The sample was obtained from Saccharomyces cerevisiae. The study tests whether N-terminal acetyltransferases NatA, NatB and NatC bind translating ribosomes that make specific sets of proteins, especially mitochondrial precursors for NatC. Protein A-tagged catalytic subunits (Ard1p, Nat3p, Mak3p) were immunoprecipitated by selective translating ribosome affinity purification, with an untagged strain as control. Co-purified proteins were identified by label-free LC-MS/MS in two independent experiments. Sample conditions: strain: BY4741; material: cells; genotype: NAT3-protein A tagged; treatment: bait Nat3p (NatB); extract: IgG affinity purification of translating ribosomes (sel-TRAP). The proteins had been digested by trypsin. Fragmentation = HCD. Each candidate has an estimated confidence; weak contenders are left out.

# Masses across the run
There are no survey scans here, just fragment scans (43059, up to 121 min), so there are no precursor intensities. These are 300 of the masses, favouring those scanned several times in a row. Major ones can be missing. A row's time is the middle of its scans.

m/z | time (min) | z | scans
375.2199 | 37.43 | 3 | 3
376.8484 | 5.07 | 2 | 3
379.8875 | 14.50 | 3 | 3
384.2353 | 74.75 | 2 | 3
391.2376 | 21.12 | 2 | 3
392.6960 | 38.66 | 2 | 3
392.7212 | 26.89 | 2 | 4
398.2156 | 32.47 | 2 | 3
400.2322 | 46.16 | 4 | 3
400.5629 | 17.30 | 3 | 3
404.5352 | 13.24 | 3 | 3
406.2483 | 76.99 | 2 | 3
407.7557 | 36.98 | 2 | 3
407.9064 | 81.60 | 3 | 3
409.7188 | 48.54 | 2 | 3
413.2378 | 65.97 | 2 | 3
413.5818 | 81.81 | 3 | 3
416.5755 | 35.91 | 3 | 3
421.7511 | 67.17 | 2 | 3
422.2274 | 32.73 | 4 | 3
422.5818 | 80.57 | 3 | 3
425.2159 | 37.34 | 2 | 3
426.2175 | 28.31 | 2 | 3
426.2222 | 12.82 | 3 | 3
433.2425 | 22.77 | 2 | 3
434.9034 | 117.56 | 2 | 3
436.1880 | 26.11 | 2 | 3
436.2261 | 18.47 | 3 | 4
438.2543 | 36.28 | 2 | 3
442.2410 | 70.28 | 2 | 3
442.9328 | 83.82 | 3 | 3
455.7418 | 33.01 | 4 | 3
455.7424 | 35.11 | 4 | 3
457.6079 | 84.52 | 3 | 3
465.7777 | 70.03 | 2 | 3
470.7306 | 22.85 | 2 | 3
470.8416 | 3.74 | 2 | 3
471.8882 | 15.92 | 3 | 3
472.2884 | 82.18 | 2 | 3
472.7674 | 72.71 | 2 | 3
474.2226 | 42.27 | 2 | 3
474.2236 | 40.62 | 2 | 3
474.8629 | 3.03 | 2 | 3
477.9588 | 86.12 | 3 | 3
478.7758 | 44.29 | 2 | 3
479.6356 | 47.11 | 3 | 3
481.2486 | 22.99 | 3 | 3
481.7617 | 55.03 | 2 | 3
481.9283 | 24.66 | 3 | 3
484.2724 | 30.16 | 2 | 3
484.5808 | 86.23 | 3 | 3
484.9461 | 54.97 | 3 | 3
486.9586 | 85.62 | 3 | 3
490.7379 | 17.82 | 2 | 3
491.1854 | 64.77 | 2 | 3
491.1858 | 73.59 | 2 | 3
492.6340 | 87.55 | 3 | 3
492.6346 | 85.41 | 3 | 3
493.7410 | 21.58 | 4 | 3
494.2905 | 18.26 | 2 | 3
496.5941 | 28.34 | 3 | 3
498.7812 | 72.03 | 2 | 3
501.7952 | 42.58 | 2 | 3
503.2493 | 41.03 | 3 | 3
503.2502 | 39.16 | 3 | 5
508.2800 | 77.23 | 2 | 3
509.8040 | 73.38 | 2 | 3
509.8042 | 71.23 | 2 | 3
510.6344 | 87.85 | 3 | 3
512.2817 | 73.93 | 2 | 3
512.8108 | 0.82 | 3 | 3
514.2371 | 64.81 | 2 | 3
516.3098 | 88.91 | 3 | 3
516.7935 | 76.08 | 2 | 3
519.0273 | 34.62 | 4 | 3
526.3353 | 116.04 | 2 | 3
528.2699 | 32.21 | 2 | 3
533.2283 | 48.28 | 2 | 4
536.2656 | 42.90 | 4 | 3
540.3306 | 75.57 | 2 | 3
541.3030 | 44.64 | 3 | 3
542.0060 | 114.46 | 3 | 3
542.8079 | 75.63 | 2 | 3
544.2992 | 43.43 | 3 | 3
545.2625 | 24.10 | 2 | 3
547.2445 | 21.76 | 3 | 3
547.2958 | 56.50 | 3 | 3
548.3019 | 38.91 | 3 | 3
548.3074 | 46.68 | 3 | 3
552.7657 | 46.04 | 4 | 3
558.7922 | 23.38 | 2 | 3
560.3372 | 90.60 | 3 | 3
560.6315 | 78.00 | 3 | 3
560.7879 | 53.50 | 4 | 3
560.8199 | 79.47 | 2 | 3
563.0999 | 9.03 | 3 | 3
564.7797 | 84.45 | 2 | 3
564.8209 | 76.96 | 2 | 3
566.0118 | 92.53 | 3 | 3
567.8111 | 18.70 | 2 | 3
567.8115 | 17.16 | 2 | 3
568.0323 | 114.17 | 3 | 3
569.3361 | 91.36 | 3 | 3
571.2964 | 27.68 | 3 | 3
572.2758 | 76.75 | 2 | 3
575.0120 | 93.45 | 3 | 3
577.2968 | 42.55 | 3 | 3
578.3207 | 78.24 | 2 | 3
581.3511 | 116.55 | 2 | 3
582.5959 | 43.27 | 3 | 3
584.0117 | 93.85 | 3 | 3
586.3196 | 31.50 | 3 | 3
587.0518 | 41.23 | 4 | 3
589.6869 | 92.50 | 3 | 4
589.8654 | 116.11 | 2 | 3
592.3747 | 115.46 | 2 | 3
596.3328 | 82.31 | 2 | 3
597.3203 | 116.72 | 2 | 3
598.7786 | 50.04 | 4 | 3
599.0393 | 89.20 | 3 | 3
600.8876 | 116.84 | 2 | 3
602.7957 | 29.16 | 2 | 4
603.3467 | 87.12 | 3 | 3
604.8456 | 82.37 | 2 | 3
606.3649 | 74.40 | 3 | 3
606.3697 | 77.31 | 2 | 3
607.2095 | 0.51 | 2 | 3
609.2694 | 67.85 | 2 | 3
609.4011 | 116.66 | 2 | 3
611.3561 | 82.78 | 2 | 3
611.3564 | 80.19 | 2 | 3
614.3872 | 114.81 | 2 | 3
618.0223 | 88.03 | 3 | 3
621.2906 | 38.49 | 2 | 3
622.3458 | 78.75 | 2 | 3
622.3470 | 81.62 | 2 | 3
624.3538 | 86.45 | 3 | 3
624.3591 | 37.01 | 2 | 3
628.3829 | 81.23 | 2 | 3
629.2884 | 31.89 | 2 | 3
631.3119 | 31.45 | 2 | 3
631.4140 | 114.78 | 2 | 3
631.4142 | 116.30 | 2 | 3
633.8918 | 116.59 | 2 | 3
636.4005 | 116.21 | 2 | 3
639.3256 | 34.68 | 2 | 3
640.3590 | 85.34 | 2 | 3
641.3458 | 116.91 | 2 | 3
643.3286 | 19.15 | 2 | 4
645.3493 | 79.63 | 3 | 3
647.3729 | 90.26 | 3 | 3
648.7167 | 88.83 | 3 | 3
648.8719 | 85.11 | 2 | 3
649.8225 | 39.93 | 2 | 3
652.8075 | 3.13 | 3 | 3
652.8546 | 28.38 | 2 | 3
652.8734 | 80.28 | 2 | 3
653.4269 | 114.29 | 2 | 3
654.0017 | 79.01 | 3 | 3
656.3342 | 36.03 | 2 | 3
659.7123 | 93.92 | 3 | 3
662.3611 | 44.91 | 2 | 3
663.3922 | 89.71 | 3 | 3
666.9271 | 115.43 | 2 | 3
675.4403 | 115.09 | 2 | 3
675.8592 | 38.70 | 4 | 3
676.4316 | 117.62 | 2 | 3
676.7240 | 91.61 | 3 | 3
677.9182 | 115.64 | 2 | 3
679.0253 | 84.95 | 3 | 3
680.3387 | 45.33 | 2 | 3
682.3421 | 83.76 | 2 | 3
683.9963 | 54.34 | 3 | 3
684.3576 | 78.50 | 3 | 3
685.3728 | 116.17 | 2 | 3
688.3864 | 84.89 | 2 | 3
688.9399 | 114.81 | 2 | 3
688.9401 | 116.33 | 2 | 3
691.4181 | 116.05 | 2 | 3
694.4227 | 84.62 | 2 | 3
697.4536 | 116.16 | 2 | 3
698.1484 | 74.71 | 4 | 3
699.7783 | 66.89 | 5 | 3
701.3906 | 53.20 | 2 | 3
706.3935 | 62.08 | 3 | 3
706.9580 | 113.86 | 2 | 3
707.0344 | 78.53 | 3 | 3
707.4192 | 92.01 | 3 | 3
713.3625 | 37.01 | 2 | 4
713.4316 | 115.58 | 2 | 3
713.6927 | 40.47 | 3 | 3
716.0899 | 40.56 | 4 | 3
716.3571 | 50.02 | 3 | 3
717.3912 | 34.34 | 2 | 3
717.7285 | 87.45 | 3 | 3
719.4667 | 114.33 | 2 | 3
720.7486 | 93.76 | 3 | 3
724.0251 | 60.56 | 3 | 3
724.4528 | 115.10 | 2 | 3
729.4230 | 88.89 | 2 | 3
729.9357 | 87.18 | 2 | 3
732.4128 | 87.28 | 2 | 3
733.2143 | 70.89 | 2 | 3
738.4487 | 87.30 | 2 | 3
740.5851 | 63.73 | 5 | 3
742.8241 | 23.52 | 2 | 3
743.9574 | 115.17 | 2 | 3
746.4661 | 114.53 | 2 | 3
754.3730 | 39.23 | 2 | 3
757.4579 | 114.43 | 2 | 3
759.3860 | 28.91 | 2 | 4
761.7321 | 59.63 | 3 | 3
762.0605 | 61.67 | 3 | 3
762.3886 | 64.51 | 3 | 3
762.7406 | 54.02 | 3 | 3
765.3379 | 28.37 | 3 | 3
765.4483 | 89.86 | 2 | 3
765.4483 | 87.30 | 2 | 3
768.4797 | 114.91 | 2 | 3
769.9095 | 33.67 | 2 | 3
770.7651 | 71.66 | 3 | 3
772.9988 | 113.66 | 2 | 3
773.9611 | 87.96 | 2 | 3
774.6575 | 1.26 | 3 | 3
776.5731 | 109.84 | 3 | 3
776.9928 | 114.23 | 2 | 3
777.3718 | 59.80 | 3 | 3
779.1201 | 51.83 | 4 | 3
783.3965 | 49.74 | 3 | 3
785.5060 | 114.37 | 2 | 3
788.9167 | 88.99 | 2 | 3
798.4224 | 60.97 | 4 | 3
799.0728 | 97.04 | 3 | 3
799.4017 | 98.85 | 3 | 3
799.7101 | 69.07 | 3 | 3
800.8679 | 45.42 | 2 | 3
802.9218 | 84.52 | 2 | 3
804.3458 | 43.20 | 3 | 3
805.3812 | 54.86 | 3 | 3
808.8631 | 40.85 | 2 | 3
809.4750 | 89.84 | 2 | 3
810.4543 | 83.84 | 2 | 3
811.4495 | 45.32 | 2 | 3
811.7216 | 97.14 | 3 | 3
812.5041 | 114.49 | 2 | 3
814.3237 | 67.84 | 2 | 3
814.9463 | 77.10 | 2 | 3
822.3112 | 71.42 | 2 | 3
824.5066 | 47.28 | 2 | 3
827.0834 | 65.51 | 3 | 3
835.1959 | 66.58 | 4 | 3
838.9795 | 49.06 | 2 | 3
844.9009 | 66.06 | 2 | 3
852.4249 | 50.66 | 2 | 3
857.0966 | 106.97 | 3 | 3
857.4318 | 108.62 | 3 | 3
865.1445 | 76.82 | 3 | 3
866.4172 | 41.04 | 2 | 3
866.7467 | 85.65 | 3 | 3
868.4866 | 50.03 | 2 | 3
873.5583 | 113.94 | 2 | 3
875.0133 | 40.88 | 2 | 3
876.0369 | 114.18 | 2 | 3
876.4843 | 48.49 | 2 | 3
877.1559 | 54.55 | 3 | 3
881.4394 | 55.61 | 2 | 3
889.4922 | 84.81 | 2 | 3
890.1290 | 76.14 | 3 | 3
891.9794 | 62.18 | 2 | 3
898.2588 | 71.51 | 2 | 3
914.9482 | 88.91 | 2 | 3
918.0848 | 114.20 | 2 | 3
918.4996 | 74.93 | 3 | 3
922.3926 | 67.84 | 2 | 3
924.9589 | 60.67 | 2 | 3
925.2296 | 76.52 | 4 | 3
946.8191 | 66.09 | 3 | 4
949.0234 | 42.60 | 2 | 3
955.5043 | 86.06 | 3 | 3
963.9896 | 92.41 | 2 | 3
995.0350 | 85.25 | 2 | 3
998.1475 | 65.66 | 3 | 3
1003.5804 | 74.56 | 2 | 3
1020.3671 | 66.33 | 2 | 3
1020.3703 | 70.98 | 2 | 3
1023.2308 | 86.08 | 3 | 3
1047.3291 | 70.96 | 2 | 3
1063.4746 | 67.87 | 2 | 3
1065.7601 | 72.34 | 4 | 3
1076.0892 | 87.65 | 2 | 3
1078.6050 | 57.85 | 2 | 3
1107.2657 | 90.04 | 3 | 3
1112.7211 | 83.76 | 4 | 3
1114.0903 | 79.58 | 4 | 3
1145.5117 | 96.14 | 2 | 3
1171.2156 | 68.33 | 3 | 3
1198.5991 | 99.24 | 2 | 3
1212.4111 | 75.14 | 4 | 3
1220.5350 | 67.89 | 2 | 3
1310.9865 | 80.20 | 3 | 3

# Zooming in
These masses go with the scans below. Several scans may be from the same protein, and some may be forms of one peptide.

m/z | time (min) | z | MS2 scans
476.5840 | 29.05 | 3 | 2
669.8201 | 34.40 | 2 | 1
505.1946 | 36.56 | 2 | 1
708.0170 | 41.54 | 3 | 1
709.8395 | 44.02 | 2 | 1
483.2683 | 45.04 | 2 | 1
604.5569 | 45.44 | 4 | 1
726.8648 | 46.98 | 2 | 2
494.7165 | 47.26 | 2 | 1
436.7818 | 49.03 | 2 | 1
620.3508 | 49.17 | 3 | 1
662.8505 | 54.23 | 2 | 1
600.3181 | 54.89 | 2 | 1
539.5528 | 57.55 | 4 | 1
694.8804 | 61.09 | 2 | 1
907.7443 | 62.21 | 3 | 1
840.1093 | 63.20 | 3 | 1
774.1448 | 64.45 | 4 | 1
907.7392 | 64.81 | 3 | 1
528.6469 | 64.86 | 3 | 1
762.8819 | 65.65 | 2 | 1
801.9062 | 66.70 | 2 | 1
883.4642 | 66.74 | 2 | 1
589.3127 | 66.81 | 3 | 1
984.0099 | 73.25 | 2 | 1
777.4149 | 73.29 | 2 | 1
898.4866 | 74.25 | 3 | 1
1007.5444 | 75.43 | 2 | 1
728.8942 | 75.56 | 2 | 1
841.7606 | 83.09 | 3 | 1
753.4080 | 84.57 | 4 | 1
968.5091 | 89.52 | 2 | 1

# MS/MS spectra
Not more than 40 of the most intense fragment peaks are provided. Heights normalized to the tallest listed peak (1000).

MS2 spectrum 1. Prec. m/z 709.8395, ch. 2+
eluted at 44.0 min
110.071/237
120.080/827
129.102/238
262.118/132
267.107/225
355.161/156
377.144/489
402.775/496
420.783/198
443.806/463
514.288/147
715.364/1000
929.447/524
Marked peaks: 715.364 -> y6 | 929.447 -> y8 | 262.118 -> b2 | 377.144 -> b3 | 129.102 -> y1-H2O | 355.161 -> int PEQ | 120.080 -> immonium F
Possible peptides:
- FNDLDVPEQVDK: 90%

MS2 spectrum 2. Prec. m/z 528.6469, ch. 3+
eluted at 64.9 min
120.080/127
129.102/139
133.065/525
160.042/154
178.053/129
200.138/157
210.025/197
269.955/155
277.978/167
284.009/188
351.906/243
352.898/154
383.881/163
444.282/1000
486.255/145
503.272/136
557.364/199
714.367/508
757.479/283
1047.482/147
Marked peaks: 444.282 -> y4 | 557.364 -> y5 | 757.479 -> y7 | 486.255 -> b4 | 714.367 -> b6 | 129.102 -> y1-H2O
Possible peptides:
- LDKEEVLSLLPSLK: 90%

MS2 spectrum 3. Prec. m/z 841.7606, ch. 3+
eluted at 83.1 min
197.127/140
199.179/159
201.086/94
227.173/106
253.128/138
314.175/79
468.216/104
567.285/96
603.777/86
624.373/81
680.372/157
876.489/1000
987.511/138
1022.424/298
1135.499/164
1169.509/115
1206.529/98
Marked peaks: 253.128 -> y2 | 468.216 -> y4 | 567.285 -> y5 | 680.372 -> y6 | 876.489 -> y8 | 227.173 -> b2 | 1022.424 -> b9 | 1135.499 -> b10 | 987.511 -> y9-NH3 | 199.179 -> a2 | 197.127 -> int PV | 201.086 -> int AE
Possible peptides:
- LISDYDADELAEALQPVIVNTPH: 90%

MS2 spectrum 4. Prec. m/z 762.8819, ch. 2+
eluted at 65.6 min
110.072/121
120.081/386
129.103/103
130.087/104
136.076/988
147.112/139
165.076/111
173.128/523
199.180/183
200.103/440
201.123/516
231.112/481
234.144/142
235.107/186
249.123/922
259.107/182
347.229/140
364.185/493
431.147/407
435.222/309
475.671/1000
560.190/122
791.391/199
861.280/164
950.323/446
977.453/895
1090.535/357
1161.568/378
Marked peaks: 147.112 -> y1 | 234.144 -> y2 | 347.229 -> y3 | 791.391 -> y6 | 977.453 -> y8 | 1090.535 -> y9 | 1161.568 -> y10 | 201.123 -> b2 | 364.185 -> b3 | 435.222 -> b4 | 129.103 -> y1-H2O | 130.087 -> y1-NH3 | 173.128 -> a2 | 235.107 -> int YA | 136.076 -> immonium Y
Possible peptides:
- SLYALGEWEELSK: 99%

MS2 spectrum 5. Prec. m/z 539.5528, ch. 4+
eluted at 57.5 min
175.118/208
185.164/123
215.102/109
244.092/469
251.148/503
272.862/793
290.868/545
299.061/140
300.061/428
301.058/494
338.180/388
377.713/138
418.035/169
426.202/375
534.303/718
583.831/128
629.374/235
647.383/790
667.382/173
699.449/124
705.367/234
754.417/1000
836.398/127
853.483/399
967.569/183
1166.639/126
Marked peaks: 175.118 -> y1 | 667.382 -> y5 | 754.417 -> y6 | 377.713 -> y6 2+ | 853.483 -> y7 | 1166.639 -> y10 | 583.831 -> y10 2+ | 705.367 -> y12 2+ | 251.148 -> b2 | 338.180 -> b3 | 534.303 -> b5 | 647.383 -> b6 | 629.374 -> b6-H2O | 215.102 -> int VD | 244.092 -> int DQ
Possible peptides:
- IHSPVLVDQAELVSHELIR: 99%

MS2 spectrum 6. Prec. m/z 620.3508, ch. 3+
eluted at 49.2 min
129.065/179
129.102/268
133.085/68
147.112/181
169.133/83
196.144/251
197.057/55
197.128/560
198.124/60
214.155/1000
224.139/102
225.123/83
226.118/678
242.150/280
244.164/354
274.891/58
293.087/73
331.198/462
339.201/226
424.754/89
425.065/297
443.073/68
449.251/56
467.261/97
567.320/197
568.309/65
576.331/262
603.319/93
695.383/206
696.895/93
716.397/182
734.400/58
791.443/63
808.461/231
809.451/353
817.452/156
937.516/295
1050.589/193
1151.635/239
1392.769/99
Marked peaks: 147.112 -> y1 | 244.164 -> y2 | 331.198 -> y3 | 567.320 -> y5 | 695.383 -> y6 | 808.461 -> y7 | 937.516 -> y8 | 1050.589 -> y9 | 1151.635 -> y10 | 576.331 -> y10 2+ | 1392.769 -> y12 | 696.895 -> y12 2+ | 242.150 -> b2 | 339.201 -> b3 | 467.261 -> b4 | 809.451 -> b7 | 129.102 -> y1-H2O | 224.139 -> b2-H2O | 225.123 -> b2-NH3 | 449.251 -> b4-H2O | 791.443 -> b7-H2O | 214.155 -> a2 | 198.124 -> int PQ-CO | 226.118 -> int PQ | 568.309 -> int PQLQT
Possible peptides:
- QLPQLQTLELQHVSPK: 99%

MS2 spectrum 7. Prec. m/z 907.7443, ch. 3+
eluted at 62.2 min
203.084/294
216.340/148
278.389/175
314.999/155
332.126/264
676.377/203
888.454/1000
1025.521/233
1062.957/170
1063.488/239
Marked peaks: 676.377 -> y6 | 888.454 -> y8 | 1025.521 -> y9 | 203.084 -> b2 | 332.126 -> b3
Possible peptides:
- AMEYTYGLESTNGFMHPDGPVTFR picked at isotope +1: 50%
- AMEYTYGLESTN(deam)GFMHPDGPVTFR: 10%
The extra dalton could be deamidation or an isotope peak.

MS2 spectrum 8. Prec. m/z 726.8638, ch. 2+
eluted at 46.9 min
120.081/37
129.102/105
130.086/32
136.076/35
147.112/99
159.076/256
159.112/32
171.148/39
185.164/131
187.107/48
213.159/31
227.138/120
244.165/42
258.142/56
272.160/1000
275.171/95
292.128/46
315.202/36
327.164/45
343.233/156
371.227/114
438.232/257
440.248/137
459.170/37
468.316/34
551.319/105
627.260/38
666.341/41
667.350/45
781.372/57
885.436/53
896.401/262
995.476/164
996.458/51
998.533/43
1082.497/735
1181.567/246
Marked peaks: 147.112 -> y1 | 275.171 -> y2 | 438.232 -> y3 | 551.319 -> y4 | 666.341 -> y5 | 781.372 -> y6 | 896.401 -> y7 | 995.476 -> y8 | 1082.497 -> y9 | 1181.567 -> y10 | 159.076 -> b2 | 272.160 -> b3 | 371.227 -> b4 | 129.102 -> y1-H2O | 130.086 -> y1-NH3 | 258.142 -> y2-NH3 | 440.248 -> b5-H2O | 244.165 -> a3 | 343.233 -> a4 | 159.112 -> int VS-CO | 185.164 -> int LV-CO | 187.107 -> int VS | 213.159 -> int LV | 292.128 -> int YQ | 459.170 -> int DDDI | 136.076 -> immonium Y
Possible peptides:
- TGLVSVDDDIYQK: 99%

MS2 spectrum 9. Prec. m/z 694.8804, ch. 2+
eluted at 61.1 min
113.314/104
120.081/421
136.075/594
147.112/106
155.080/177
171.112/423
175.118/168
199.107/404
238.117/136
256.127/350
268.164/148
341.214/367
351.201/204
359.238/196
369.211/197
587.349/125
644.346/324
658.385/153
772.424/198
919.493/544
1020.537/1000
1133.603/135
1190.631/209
Marked peaks: 175.118 -> y1 | 359.238 -> y3 | 587.349 -> y5 | 658.385 -> y6 | 772.424 -> y7 | 919.493 -> y8 | 1020.537 -> y9 | 1133.603 -> y10 | 1190.631 -> y11 | 644.346 -> y12 2+ | 199.107 -> b2 | 256.127 -> b3 | 369.211 -> b4 | 238.117 -> b3-H2O | 351.201 -> b4-H2O | 171.112 -> a2 | 341.214 -> a4 | 155.080 -> int PG | 268.164 -> int PGL | 120.081 -> immonium F
Possible peptides:
- TPGLTFNAIDLAR: 99%

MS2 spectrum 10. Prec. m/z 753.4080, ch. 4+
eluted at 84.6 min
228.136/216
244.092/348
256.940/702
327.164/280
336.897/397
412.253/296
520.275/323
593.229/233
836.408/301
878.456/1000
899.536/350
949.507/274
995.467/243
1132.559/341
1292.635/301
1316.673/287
Marked peaks: 520.275 -> y4 | 995.467 -> y8 | 1132.559 -> y9 | 1316.673 -> y11 | 878.456 -> y16 2+ | 412.253 -> b4 | 899.536 -> b8 | 228.136 -> int VQ | 244.092 -> int NE | 327.164 -> int PSAA
Possible peptides:
- IGLQIVQFINEPSAALLAHAEQFPFEK: 90%

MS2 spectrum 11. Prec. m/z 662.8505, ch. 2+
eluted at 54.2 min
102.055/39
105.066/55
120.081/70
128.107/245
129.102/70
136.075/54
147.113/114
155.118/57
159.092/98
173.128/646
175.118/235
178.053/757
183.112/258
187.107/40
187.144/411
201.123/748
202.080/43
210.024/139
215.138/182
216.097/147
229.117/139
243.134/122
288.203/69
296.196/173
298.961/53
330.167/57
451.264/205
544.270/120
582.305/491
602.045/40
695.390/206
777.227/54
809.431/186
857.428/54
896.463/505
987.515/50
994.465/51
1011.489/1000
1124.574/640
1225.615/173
Marked peaks: 175.118 -> y1 | 288.203 -> y2 | 451.264 -> y3 | 582.305 -> y4 | 695.390 -> y5 | 809.431 -> y6 | 896.463 -> y7 | 1011.489 -> y8 | 1124.574 -> y9 | 1225.615 -> y10 | 201.123 -> b2 | 994.465 -> y8-NH3 | 183.112 -> b2-H2O | 296.196 -> b3-H2O | 173.128 -> a2 | 187.144 -> int TI-CO | 202.080 -> int SN | 215.138 -> int TI | 229.117 -> int ID | 330.167 -> int TID | 136.075 -> immonium Y
Possible peptides:
- VTIDSNIMYIR: 99%

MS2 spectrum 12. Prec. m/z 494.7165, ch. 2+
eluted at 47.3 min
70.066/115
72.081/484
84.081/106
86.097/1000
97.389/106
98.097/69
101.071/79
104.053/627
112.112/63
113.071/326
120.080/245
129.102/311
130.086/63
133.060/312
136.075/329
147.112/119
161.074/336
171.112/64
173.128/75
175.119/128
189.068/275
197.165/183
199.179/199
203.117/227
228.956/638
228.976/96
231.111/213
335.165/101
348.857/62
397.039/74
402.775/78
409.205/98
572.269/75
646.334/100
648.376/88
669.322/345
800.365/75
Marked peaks: 147.112 -> y1 | 409.205 -> y3 | 572.269 -> y4 | 669.322 -> y5 | 335.165 -> y5 2+ | 800.365 -> y6 | 189.068 -> b2 | 129.102 -> y1-H2O | 130.086 -> y1-NH3 | 161.074 -> a2 | 70.066 -> immonium P | 84.081 -> immonium K-NH3 | 104.053 -> immonium M | 120.080 -> immonium F | 136.075 -> immonium Y
Possible peptides:
- GMMPYFDK: 99%

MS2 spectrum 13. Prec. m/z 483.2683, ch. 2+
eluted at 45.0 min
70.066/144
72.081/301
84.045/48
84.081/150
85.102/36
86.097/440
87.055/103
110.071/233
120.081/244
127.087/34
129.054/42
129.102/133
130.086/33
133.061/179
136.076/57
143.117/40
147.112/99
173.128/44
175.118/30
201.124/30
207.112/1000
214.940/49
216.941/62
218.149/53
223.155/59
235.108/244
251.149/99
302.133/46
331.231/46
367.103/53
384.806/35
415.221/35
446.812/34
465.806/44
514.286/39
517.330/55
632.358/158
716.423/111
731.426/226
Marked peaks: 147.112 -> y1 | 218.149 -> y2 | 331.231 -> y3 | 517.330 -> y5 | 632.358 -> y6 | 731.426 -> y7 | 235.108 -> b2 | 129.102 -> y1-H2O | 130.086 -> y1-NH3 | 201.124 -> y2-NH3 | 207.112 -> a2 | 302.133 -> int VDS | 72.081 -> immonium V | 84.081 -> immonium K-NH3 | 86.097 -> immonium L/I | 120.081 -> immonium F
Possible peptides:
- SFVDSVIAK: 99%

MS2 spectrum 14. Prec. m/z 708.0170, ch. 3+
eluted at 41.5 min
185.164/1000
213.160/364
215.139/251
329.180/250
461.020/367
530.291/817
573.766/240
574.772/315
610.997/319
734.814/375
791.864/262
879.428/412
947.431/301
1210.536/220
Marked peaks: 530.291 -> y5 | 879.428 -> y8 | 1210.536 -> y11 | 734.814 -> y13 2+ | 213.160 -> b2 | 185.164 -> a2 | 215.139 -> int TL | 329.180 -> int LNT
Possible peptides:
- VLNTLLEETDDPDHPNTAK: 90%

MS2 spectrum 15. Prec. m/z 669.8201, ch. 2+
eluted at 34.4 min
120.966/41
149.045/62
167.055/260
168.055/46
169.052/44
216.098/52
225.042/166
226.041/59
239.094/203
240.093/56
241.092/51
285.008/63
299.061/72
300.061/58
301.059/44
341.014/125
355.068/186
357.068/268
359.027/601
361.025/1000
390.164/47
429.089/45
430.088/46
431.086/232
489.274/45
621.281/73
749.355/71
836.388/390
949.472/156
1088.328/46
Marked peaks: 489.274 -> y4 | 749.355 -> y6 | 836.388 -> y7 | 949.472 -> y8 | 390.164 -> b4
Possible peptides:
- SSSQLSMELSNR: 90%

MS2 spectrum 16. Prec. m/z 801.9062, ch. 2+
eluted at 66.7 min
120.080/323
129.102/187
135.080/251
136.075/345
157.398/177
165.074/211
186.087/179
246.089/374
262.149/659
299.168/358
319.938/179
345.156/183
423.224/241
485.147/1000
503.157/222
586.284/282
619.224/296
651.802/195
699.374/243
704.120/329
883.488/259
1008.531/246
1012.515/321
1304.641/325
Marked peaks: 423.224 -> y3 | 586.284 -> y4 | 699.374 -> y5 | 883.488 -> y7 | 1304.641 -> y10 | 299.168 -> b3 | 129.102 -> y1-H2O | 120.080 -> immonium F | 136.075 -> immonium Y
Possible peptides:
- LGQYEEALLYFEK: 90%

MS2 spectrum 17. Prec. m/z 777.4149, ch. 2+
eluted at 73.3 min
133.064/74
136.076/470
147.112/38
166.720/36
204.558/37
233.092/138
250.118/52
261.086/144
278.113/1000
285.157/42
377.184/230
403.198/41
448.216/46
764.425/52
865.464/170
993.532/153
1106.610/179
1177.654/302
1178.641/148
Marked peaks: 147.112 -> y1 | 764.425 -> y6 | 865.464 -> y7 | 993.532 -> y8 | 1106.610 -> y9 | 1177.654 -> y10 | 278.113 -> b2 | 377.184 -> b3 | 448.216 -> b4 | 261.086 -> b2-NH3 | 250.118 -> a2 | 285.157 -> int NVA | 136.076 -> immonium Y
Possible peptides:
- YNVALQTFEELVK: 99%

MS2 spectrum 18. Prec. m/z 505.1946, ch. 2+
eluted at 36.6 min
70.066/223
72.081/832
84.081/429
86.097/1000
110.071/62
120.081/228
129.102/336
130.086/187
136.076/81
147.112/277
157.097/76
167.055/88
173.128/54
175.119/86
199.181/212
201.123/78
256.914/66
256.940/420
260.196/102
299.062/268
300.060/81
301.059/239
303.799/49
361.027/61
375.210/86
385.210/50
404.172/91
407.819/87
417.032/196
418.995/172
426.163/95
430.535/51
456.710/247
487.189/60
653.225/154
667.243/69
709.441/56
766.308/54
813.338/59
Marked peaks: none
Possible peptides: no peptide assigned

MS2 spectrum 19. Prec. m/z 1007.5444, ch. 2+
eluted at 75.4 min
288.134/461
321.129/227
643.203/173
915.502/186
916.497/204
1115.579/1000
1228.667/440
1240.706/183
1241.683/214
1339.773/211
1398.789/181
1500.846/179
Marked peaks: 1115.579 -> y10 | 1228.667 -> y11 | 1398.789 -> y13 | 288.134 -> b2
Possible peptides:
- TWVQTGLLPNSDIMIGLR: 60%

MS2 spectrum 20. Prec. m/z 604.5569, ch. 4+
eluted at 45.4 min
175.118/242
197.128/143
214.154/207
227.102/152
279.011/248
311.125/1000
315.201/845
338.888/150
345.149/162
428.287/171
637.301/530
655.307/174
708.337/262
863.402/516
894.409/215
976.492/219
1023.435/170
Marked peaks: none
Possible peptides: unknown

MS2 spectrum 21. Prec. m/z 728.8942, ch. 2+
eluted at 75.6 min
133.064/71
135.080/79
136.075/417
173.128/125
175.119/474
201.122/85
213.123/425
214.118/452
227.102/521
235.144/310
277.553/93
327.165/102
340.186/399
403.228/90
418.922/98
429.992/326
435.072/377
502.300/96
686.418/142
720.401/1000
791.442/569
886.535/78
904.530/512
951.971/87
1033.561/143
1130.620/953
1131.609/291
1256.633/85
Marked peaks: 175.119 -> y1 | 720.401 -> y6 | 791.442 -> y7 | 904.530 -> y8 | 1033.561 -> y9 | 1130.620 -> y10 | 213.123 -> b2 | 327.165 -> b3 | 173.128 -> int LS-CO | 201.122 -> int LS | 214.118 -> int VN | 227.102 -> int PE | 340.186 -> int PEL
Possible peptides:
- (ac)-AVNPELAPFTLSR: 99%

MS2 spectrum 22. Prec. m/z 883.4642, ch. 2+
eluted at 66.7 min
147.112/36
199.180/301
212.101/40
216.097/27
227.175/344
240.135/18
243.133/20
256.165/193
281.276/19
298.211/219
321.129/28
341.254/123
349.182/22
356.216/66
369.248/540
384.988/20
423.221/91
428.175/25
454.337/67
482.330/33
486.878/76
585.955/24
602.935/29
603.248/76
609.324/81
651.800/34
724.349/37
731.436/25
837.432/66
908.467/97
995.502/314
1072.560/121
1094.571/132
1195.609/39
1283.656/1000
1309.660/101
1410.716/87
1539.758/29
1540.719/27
Marked peaks: 147.112 -> y1 | 423.221 -> y3 | 609.324 -> y5 | 724.349 -> y6 | 837.432 -> y7 | 908.467 -> y8 | 995.502 -> y9 | 1094.571 -> y10 | 1195.609 -> y11 | 1309.660 -> y12 | 1410.716 -> y13 | 1539.758 -> y14 | 227.175 -> b2 | 356.216 -> b3 | 199.180 -> a2
Possible peptides:
- LLETNTVSALDSVFEK: 99%

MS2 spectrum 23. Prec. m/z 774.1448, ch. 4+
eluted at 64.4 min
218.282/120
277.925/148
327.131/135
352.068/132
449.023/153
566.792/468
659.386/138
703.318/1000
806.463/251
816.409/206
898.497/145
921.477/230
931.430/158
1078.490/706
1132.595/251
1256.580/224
Marked peaks: 659.386 -> y5 | 806.463 -> y6 | 921.477 -> y7 | 1132.595 -> y9 | 566.792 -> y9 2+ | 1256.580 -> b11 | 327.131 -> int PND
Possible peptides:
- SNMTSTNQHVRPPPILTSPNDFLNWVK: 60%

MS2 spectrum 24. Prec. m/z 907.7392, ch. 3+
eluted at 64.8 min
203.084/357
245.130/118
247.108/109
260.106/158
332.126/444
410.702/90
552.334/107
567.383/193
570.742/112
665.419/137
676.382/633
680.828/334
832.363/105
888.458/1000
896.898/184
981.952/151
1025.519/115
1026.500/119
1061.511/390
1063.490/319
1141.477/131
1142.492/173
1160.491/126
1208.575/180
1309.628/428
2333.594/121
Marked peaks: 676.382 -> y6 | 888.458 -> y8 | 1025.519 -> y9 | 680.828 -> y12 2+ | 896.898 -> y16 2+ | 981.952 -> y18 2+ | 1063.490 -> y19 2+ | 203.084 -> b2 | 332.126 -> b3 | 1141.477 -> b21-NH3 2+
Possible peptides:
- AMEYTYGLESTN(deam)GFMHPDGPVTFR: 85%

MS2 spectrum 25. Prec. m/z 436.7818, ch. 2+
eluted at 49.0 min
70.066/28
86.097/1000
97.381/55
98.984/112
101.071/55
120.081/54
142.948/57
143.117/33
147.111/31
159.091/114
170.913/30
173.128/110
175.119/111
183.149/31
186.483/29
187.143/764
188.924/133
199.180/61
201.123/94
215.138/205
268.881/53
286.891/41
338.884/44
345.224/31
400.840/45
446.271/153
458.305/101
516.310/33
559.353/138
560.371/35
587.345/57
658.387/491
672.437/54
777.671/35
Marked peaks: 175.119 -> y1 | 345.224 -> y3 | 446.271 -> y4 | 559.353 -> y5 | 672.437 -> y6 | 201.123 -> b2 | 173.128 -> a2 | 86.097 -> immonium L/I
Possible peptides:
- ISIITLGR: 99%

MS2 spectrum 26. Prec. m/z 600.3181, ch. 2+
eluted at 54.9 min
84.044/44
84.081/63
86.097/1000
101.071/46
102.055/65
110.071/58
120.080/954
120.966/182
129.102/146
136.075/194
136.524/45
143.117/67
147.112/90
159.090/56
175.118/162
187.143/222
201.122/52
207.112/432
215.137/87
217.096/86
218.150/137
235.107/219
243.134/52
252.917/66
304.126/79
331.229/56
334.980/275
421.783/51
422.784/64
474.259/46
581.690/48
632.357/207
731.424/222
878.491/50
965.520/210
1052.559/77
Compared with scan 13, the neutral mass is about 234.10 Da heavier. Shared peaks include that scan's y1, y2, y3, y6 and y7.
Marked peaks: 147.112 -> y1 | 218.150 -> y2 | 331.229 -> y3 | 632.357 -> y6 | 731.424 -> y7 | 878.491 -> y8 | 965.520 -> y9 | 1052.559 -> y10 | 235.107 -> b2 | 129.102 -> y1-H2O | 201.122 -> y2-NH3 | 474.259 -> y9-H2O 2+ | 217.096 -> b2-H2O | 304.126 -> b3-H2O | 207.112 -> a2 | 84.081 -> immonium K-NH3 | 86.097 -> immonium L/I | 120.080 -> immonium F
Possible peptides:
- FSSFVDSVIAK: 99%

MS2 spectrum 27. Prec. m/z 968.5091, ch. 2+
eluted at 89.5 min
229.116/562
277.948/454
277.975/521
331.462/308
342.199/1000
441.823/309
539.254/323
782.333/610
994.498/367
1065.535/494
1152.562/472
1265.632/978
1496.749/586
Marked peaks: 539.254 -> y4 | 782.333 -> y6 | 994.498 -> y8 | 1065.535 -> y9 | 1152.562 -> y10 | 1265.632 -> y11 | 229.116 -> b2 | 342.199 -> b3
Possible peptides:
- DLLVTELSALVNESYNR: 99%

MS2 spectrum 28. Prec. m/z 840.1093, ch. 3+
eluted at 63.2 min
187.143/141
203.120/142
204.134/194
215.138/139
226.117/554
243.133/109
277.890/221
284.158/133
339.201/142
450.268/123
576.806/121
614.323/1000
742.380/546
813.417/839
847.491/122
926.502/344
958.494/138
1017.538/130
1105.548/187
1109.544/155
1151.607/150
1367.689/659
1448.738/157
Marked peaks: 614.323 -> y5 | 742.380 -> y6 | 813.417 -> y7 | 926.502 -> y8 | 1151.607 -> y10 | 243.133 -> b2 | 1367.689 -> b12 | 215.138 -> a2 | 226.117 -> int PQ | 339.201 -> int PQL
Possible peptides:
- LEILQHLGSNFDPQLAQPDNLR: 90%

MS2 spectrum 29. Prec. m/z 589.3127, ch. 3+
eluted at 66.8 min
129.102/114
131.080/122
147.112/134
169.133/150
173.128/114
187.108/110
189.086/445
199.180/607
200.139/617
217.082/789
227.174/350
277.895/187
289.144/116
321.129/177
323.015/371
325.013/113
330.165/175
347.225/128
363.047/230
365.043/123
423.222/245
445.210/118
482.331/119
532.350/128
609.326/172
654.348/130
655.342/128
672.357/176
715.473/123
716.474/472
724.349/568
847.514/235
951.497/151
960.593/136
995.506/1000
Same neutral mass as scan 22, in a different charge state and at about the same time. The peaks in common include scan 22's b2, y1, y3, y5, y6 and y9.
Marked peaks: 147.112 -> y1 | 423.222 -> y3 | 609.326 -> y5 | 724.349 -> y6 | 995.506 -> y9 | 655.342 -> y12 2+ | 227.174 -> b2 | 672.357 -> b6 | 129.102 -> y1-H2O | 654.348 -> b6-H2O | 199.180 -> a2
Possible peptides:
- LLETNTVSALDSVFEK: 99%

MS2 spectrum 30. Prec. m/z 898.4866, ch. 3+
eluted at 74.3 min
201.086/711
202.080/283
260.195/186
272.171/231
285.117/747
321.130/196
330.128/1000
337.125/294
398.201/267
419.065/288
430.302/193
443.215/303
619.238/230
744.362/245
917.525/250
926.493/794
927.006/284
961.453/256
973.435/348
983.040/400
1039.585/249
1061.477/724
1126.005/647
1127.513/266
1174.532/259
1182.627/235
Marked peaks: 260.195 -> y2 | 430.302 -> y4 | 917.525 -> y9 | 1182.627 -> y11 | 926.493 -> y17 2+ | 983.040 -> y18 2+ | 1039.585 -> y19 2+ | 202.080 -> b2 | 285.117 -> b3-H2O | 398.201 -> b4-H2O
Possible peptides:
- NSTIEALISINNQLHQTDSAIGILK: 90%

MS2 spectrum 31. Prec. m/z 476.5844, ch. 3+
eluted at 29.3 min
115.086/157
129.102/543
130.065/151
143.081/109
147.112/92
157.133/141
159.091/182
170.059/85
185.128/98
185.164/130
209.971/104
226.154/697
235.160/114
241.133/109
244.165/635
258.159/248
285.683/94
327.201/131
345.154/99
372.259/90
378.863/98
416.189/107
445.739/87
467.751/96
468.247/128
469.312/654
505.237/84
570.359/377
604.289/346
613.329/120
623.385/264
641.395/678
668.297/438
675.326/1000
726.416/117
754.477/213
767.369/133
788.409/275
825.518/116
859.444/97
Marked peaks: 147.112 -> y1 | 613.329 -> y5 | 726.416 -> y6 | 143.081 -> b2 | 129.102 -> y1-H2O | 115.086 -> a2
Possible peptides:
- AATSEEILEVHTK: 90%

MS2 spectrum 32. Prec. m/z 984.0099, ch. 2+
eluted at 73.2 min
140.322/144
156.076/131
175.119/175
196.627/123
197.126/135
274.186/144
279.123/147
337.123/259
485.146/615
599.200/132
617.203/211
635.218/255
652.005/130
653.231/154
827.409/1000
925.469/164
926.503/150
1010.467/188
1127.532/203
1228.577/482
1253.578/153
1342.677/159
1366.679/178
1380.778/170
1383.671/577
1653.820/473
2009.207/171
Marked peaks: 175.119 -> y1 | 274.186 -> y2 | 925.469 -> y7 | 1127.532 -> y9 | 1228.577 -> y10 | 1653.820 -> y15 | 827.409 -> y15 2+ | 197.126 -> b2-H2O
Possible peptides:
- LTVPGGTLTSDFVEFEVR: 90%

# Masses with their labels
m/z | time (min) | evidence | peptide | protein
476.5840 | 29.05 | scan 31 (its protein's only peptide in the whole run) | AATSEEILEVHTK | HDA1 (rests on one peptide)
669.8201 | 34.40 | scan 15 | SSSQLSMELSNR | MUK1
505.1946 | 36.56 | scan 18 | unassigned | -
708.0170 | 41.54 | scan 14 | VLNTLLEETDDPDHPNTAK | TOR2
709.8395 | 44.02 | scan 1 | FNDLDVPEQVDK | TOR2
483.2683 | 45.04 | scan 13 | SFVDSVIAK | SSZ1
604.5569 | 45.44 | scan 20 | unassigned | -
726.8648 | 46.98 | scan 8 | TGLVSVDDDIYQK | ACC1
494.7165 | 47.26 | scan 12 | GMMPYFDK | MRPL9
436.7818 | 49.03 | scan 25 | ISIITLGR | TOR2
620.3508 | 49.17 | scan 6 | QLPQLQTLELQHVSPK | TOR2
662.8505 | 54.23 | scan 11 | VTIDSNIMYIR | VTC3
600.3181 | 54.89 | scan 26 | FSSFVDSVIAK | SSZ1
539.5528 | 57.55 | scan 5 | IHSPVLVDQAELVSHELIR | TOR2
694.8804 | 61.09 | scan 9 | TPGLTFNAIDLAR | RPC82
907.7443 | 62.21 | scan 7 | AMEYTYGLESTNGFMHPDGPVTFR picked at isotope +1 (only a guess) | OKP1, if the peptide is right
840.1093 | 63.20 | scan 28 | LEILQHLGSNFDPQLAQPDNLR | TOR2
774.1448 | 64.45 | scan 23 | SNMTSTNQHVRPPPILTSPNDFLNWVK (uncertain) | TY1B-MR1 (or a close relative), if the peptide is right
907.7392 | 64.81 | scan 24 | AMEYTYGLESTN(deam)GFMHPDGPVTFR | OKP1
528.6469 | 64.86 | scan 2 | LDKEEVLSLLPSLK | OKP1
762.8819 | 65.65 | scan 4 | SLYALGEWEELSK | TOR2
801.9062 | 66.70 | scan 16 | LGQYEEALLYFEK | CDC27
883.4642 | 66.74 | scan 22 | LLETNTVSALDSVFEK | OKP1
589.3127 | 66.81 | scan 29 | LLETNTVSALDSVFEK | OKP1
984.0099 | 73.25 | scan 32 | LTVPGGTLTSDFVEFEVR | TOR2
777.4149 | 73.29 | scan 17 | YNVALQTFEELVK | CDC27
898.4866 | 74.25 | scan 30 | NSTIEALISINNQLHQTDSAIGILK | TOR2
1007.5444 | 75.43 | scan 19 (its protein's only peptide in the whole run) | TWVQTGLLPNSDIMIGLR (uncertain) | DXO1, if the peptide is right (rests on one peptide)
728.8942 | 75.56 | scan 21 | (ac)-AVNPELAPFTLSR | CDC27
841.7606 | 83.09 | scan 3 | LISDYDADELAEALQPVIVNTPH | SSZ1
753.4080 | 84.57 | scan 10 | IGLQIVQFINEPSAALLAHAEQFPFEK | SSZ1
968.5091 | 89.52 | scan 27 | DLLVTELSALVNESYNR | TOR2

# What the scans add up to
- Scans 1, 4, 5, 6, 14, 25, 27, 28, 30 and 32: 10 peptides of Serine/threonine-protein kinase TOR2 (TOR2, P32600). These scans cover residues 200-217, 659-680, 1102-1109, 1366-1390, 1438-1450, 1524-1540, 1630-1648, 1940-1958, 2054-2069 and 2441-2452 of its 2474 residues.
- Scans 2, 22, 24 and 29: 3 peptides of Inner kinetochore subunit OKP1 (OKP1, P53298). These scans cover residues 165-180, 303-326 and 348-361 of its 406 residues. Scan 7 may belong here too.
- Scans 3, 10, 13 and 26: 4 peptides of Ribosome-associated complex subunit SSZ1 (SSZ1, P38788). These scans cover residues 164-190, 312-322 and 385-407 of its 538 residues.
- Scans 16, 17 and 21: 3 peptides of Anaphase-promoting complex subunit CDC27 (CDC27, P38042). These scans cover residues 2-14, 621-633 and 692-704 of its 758 residues.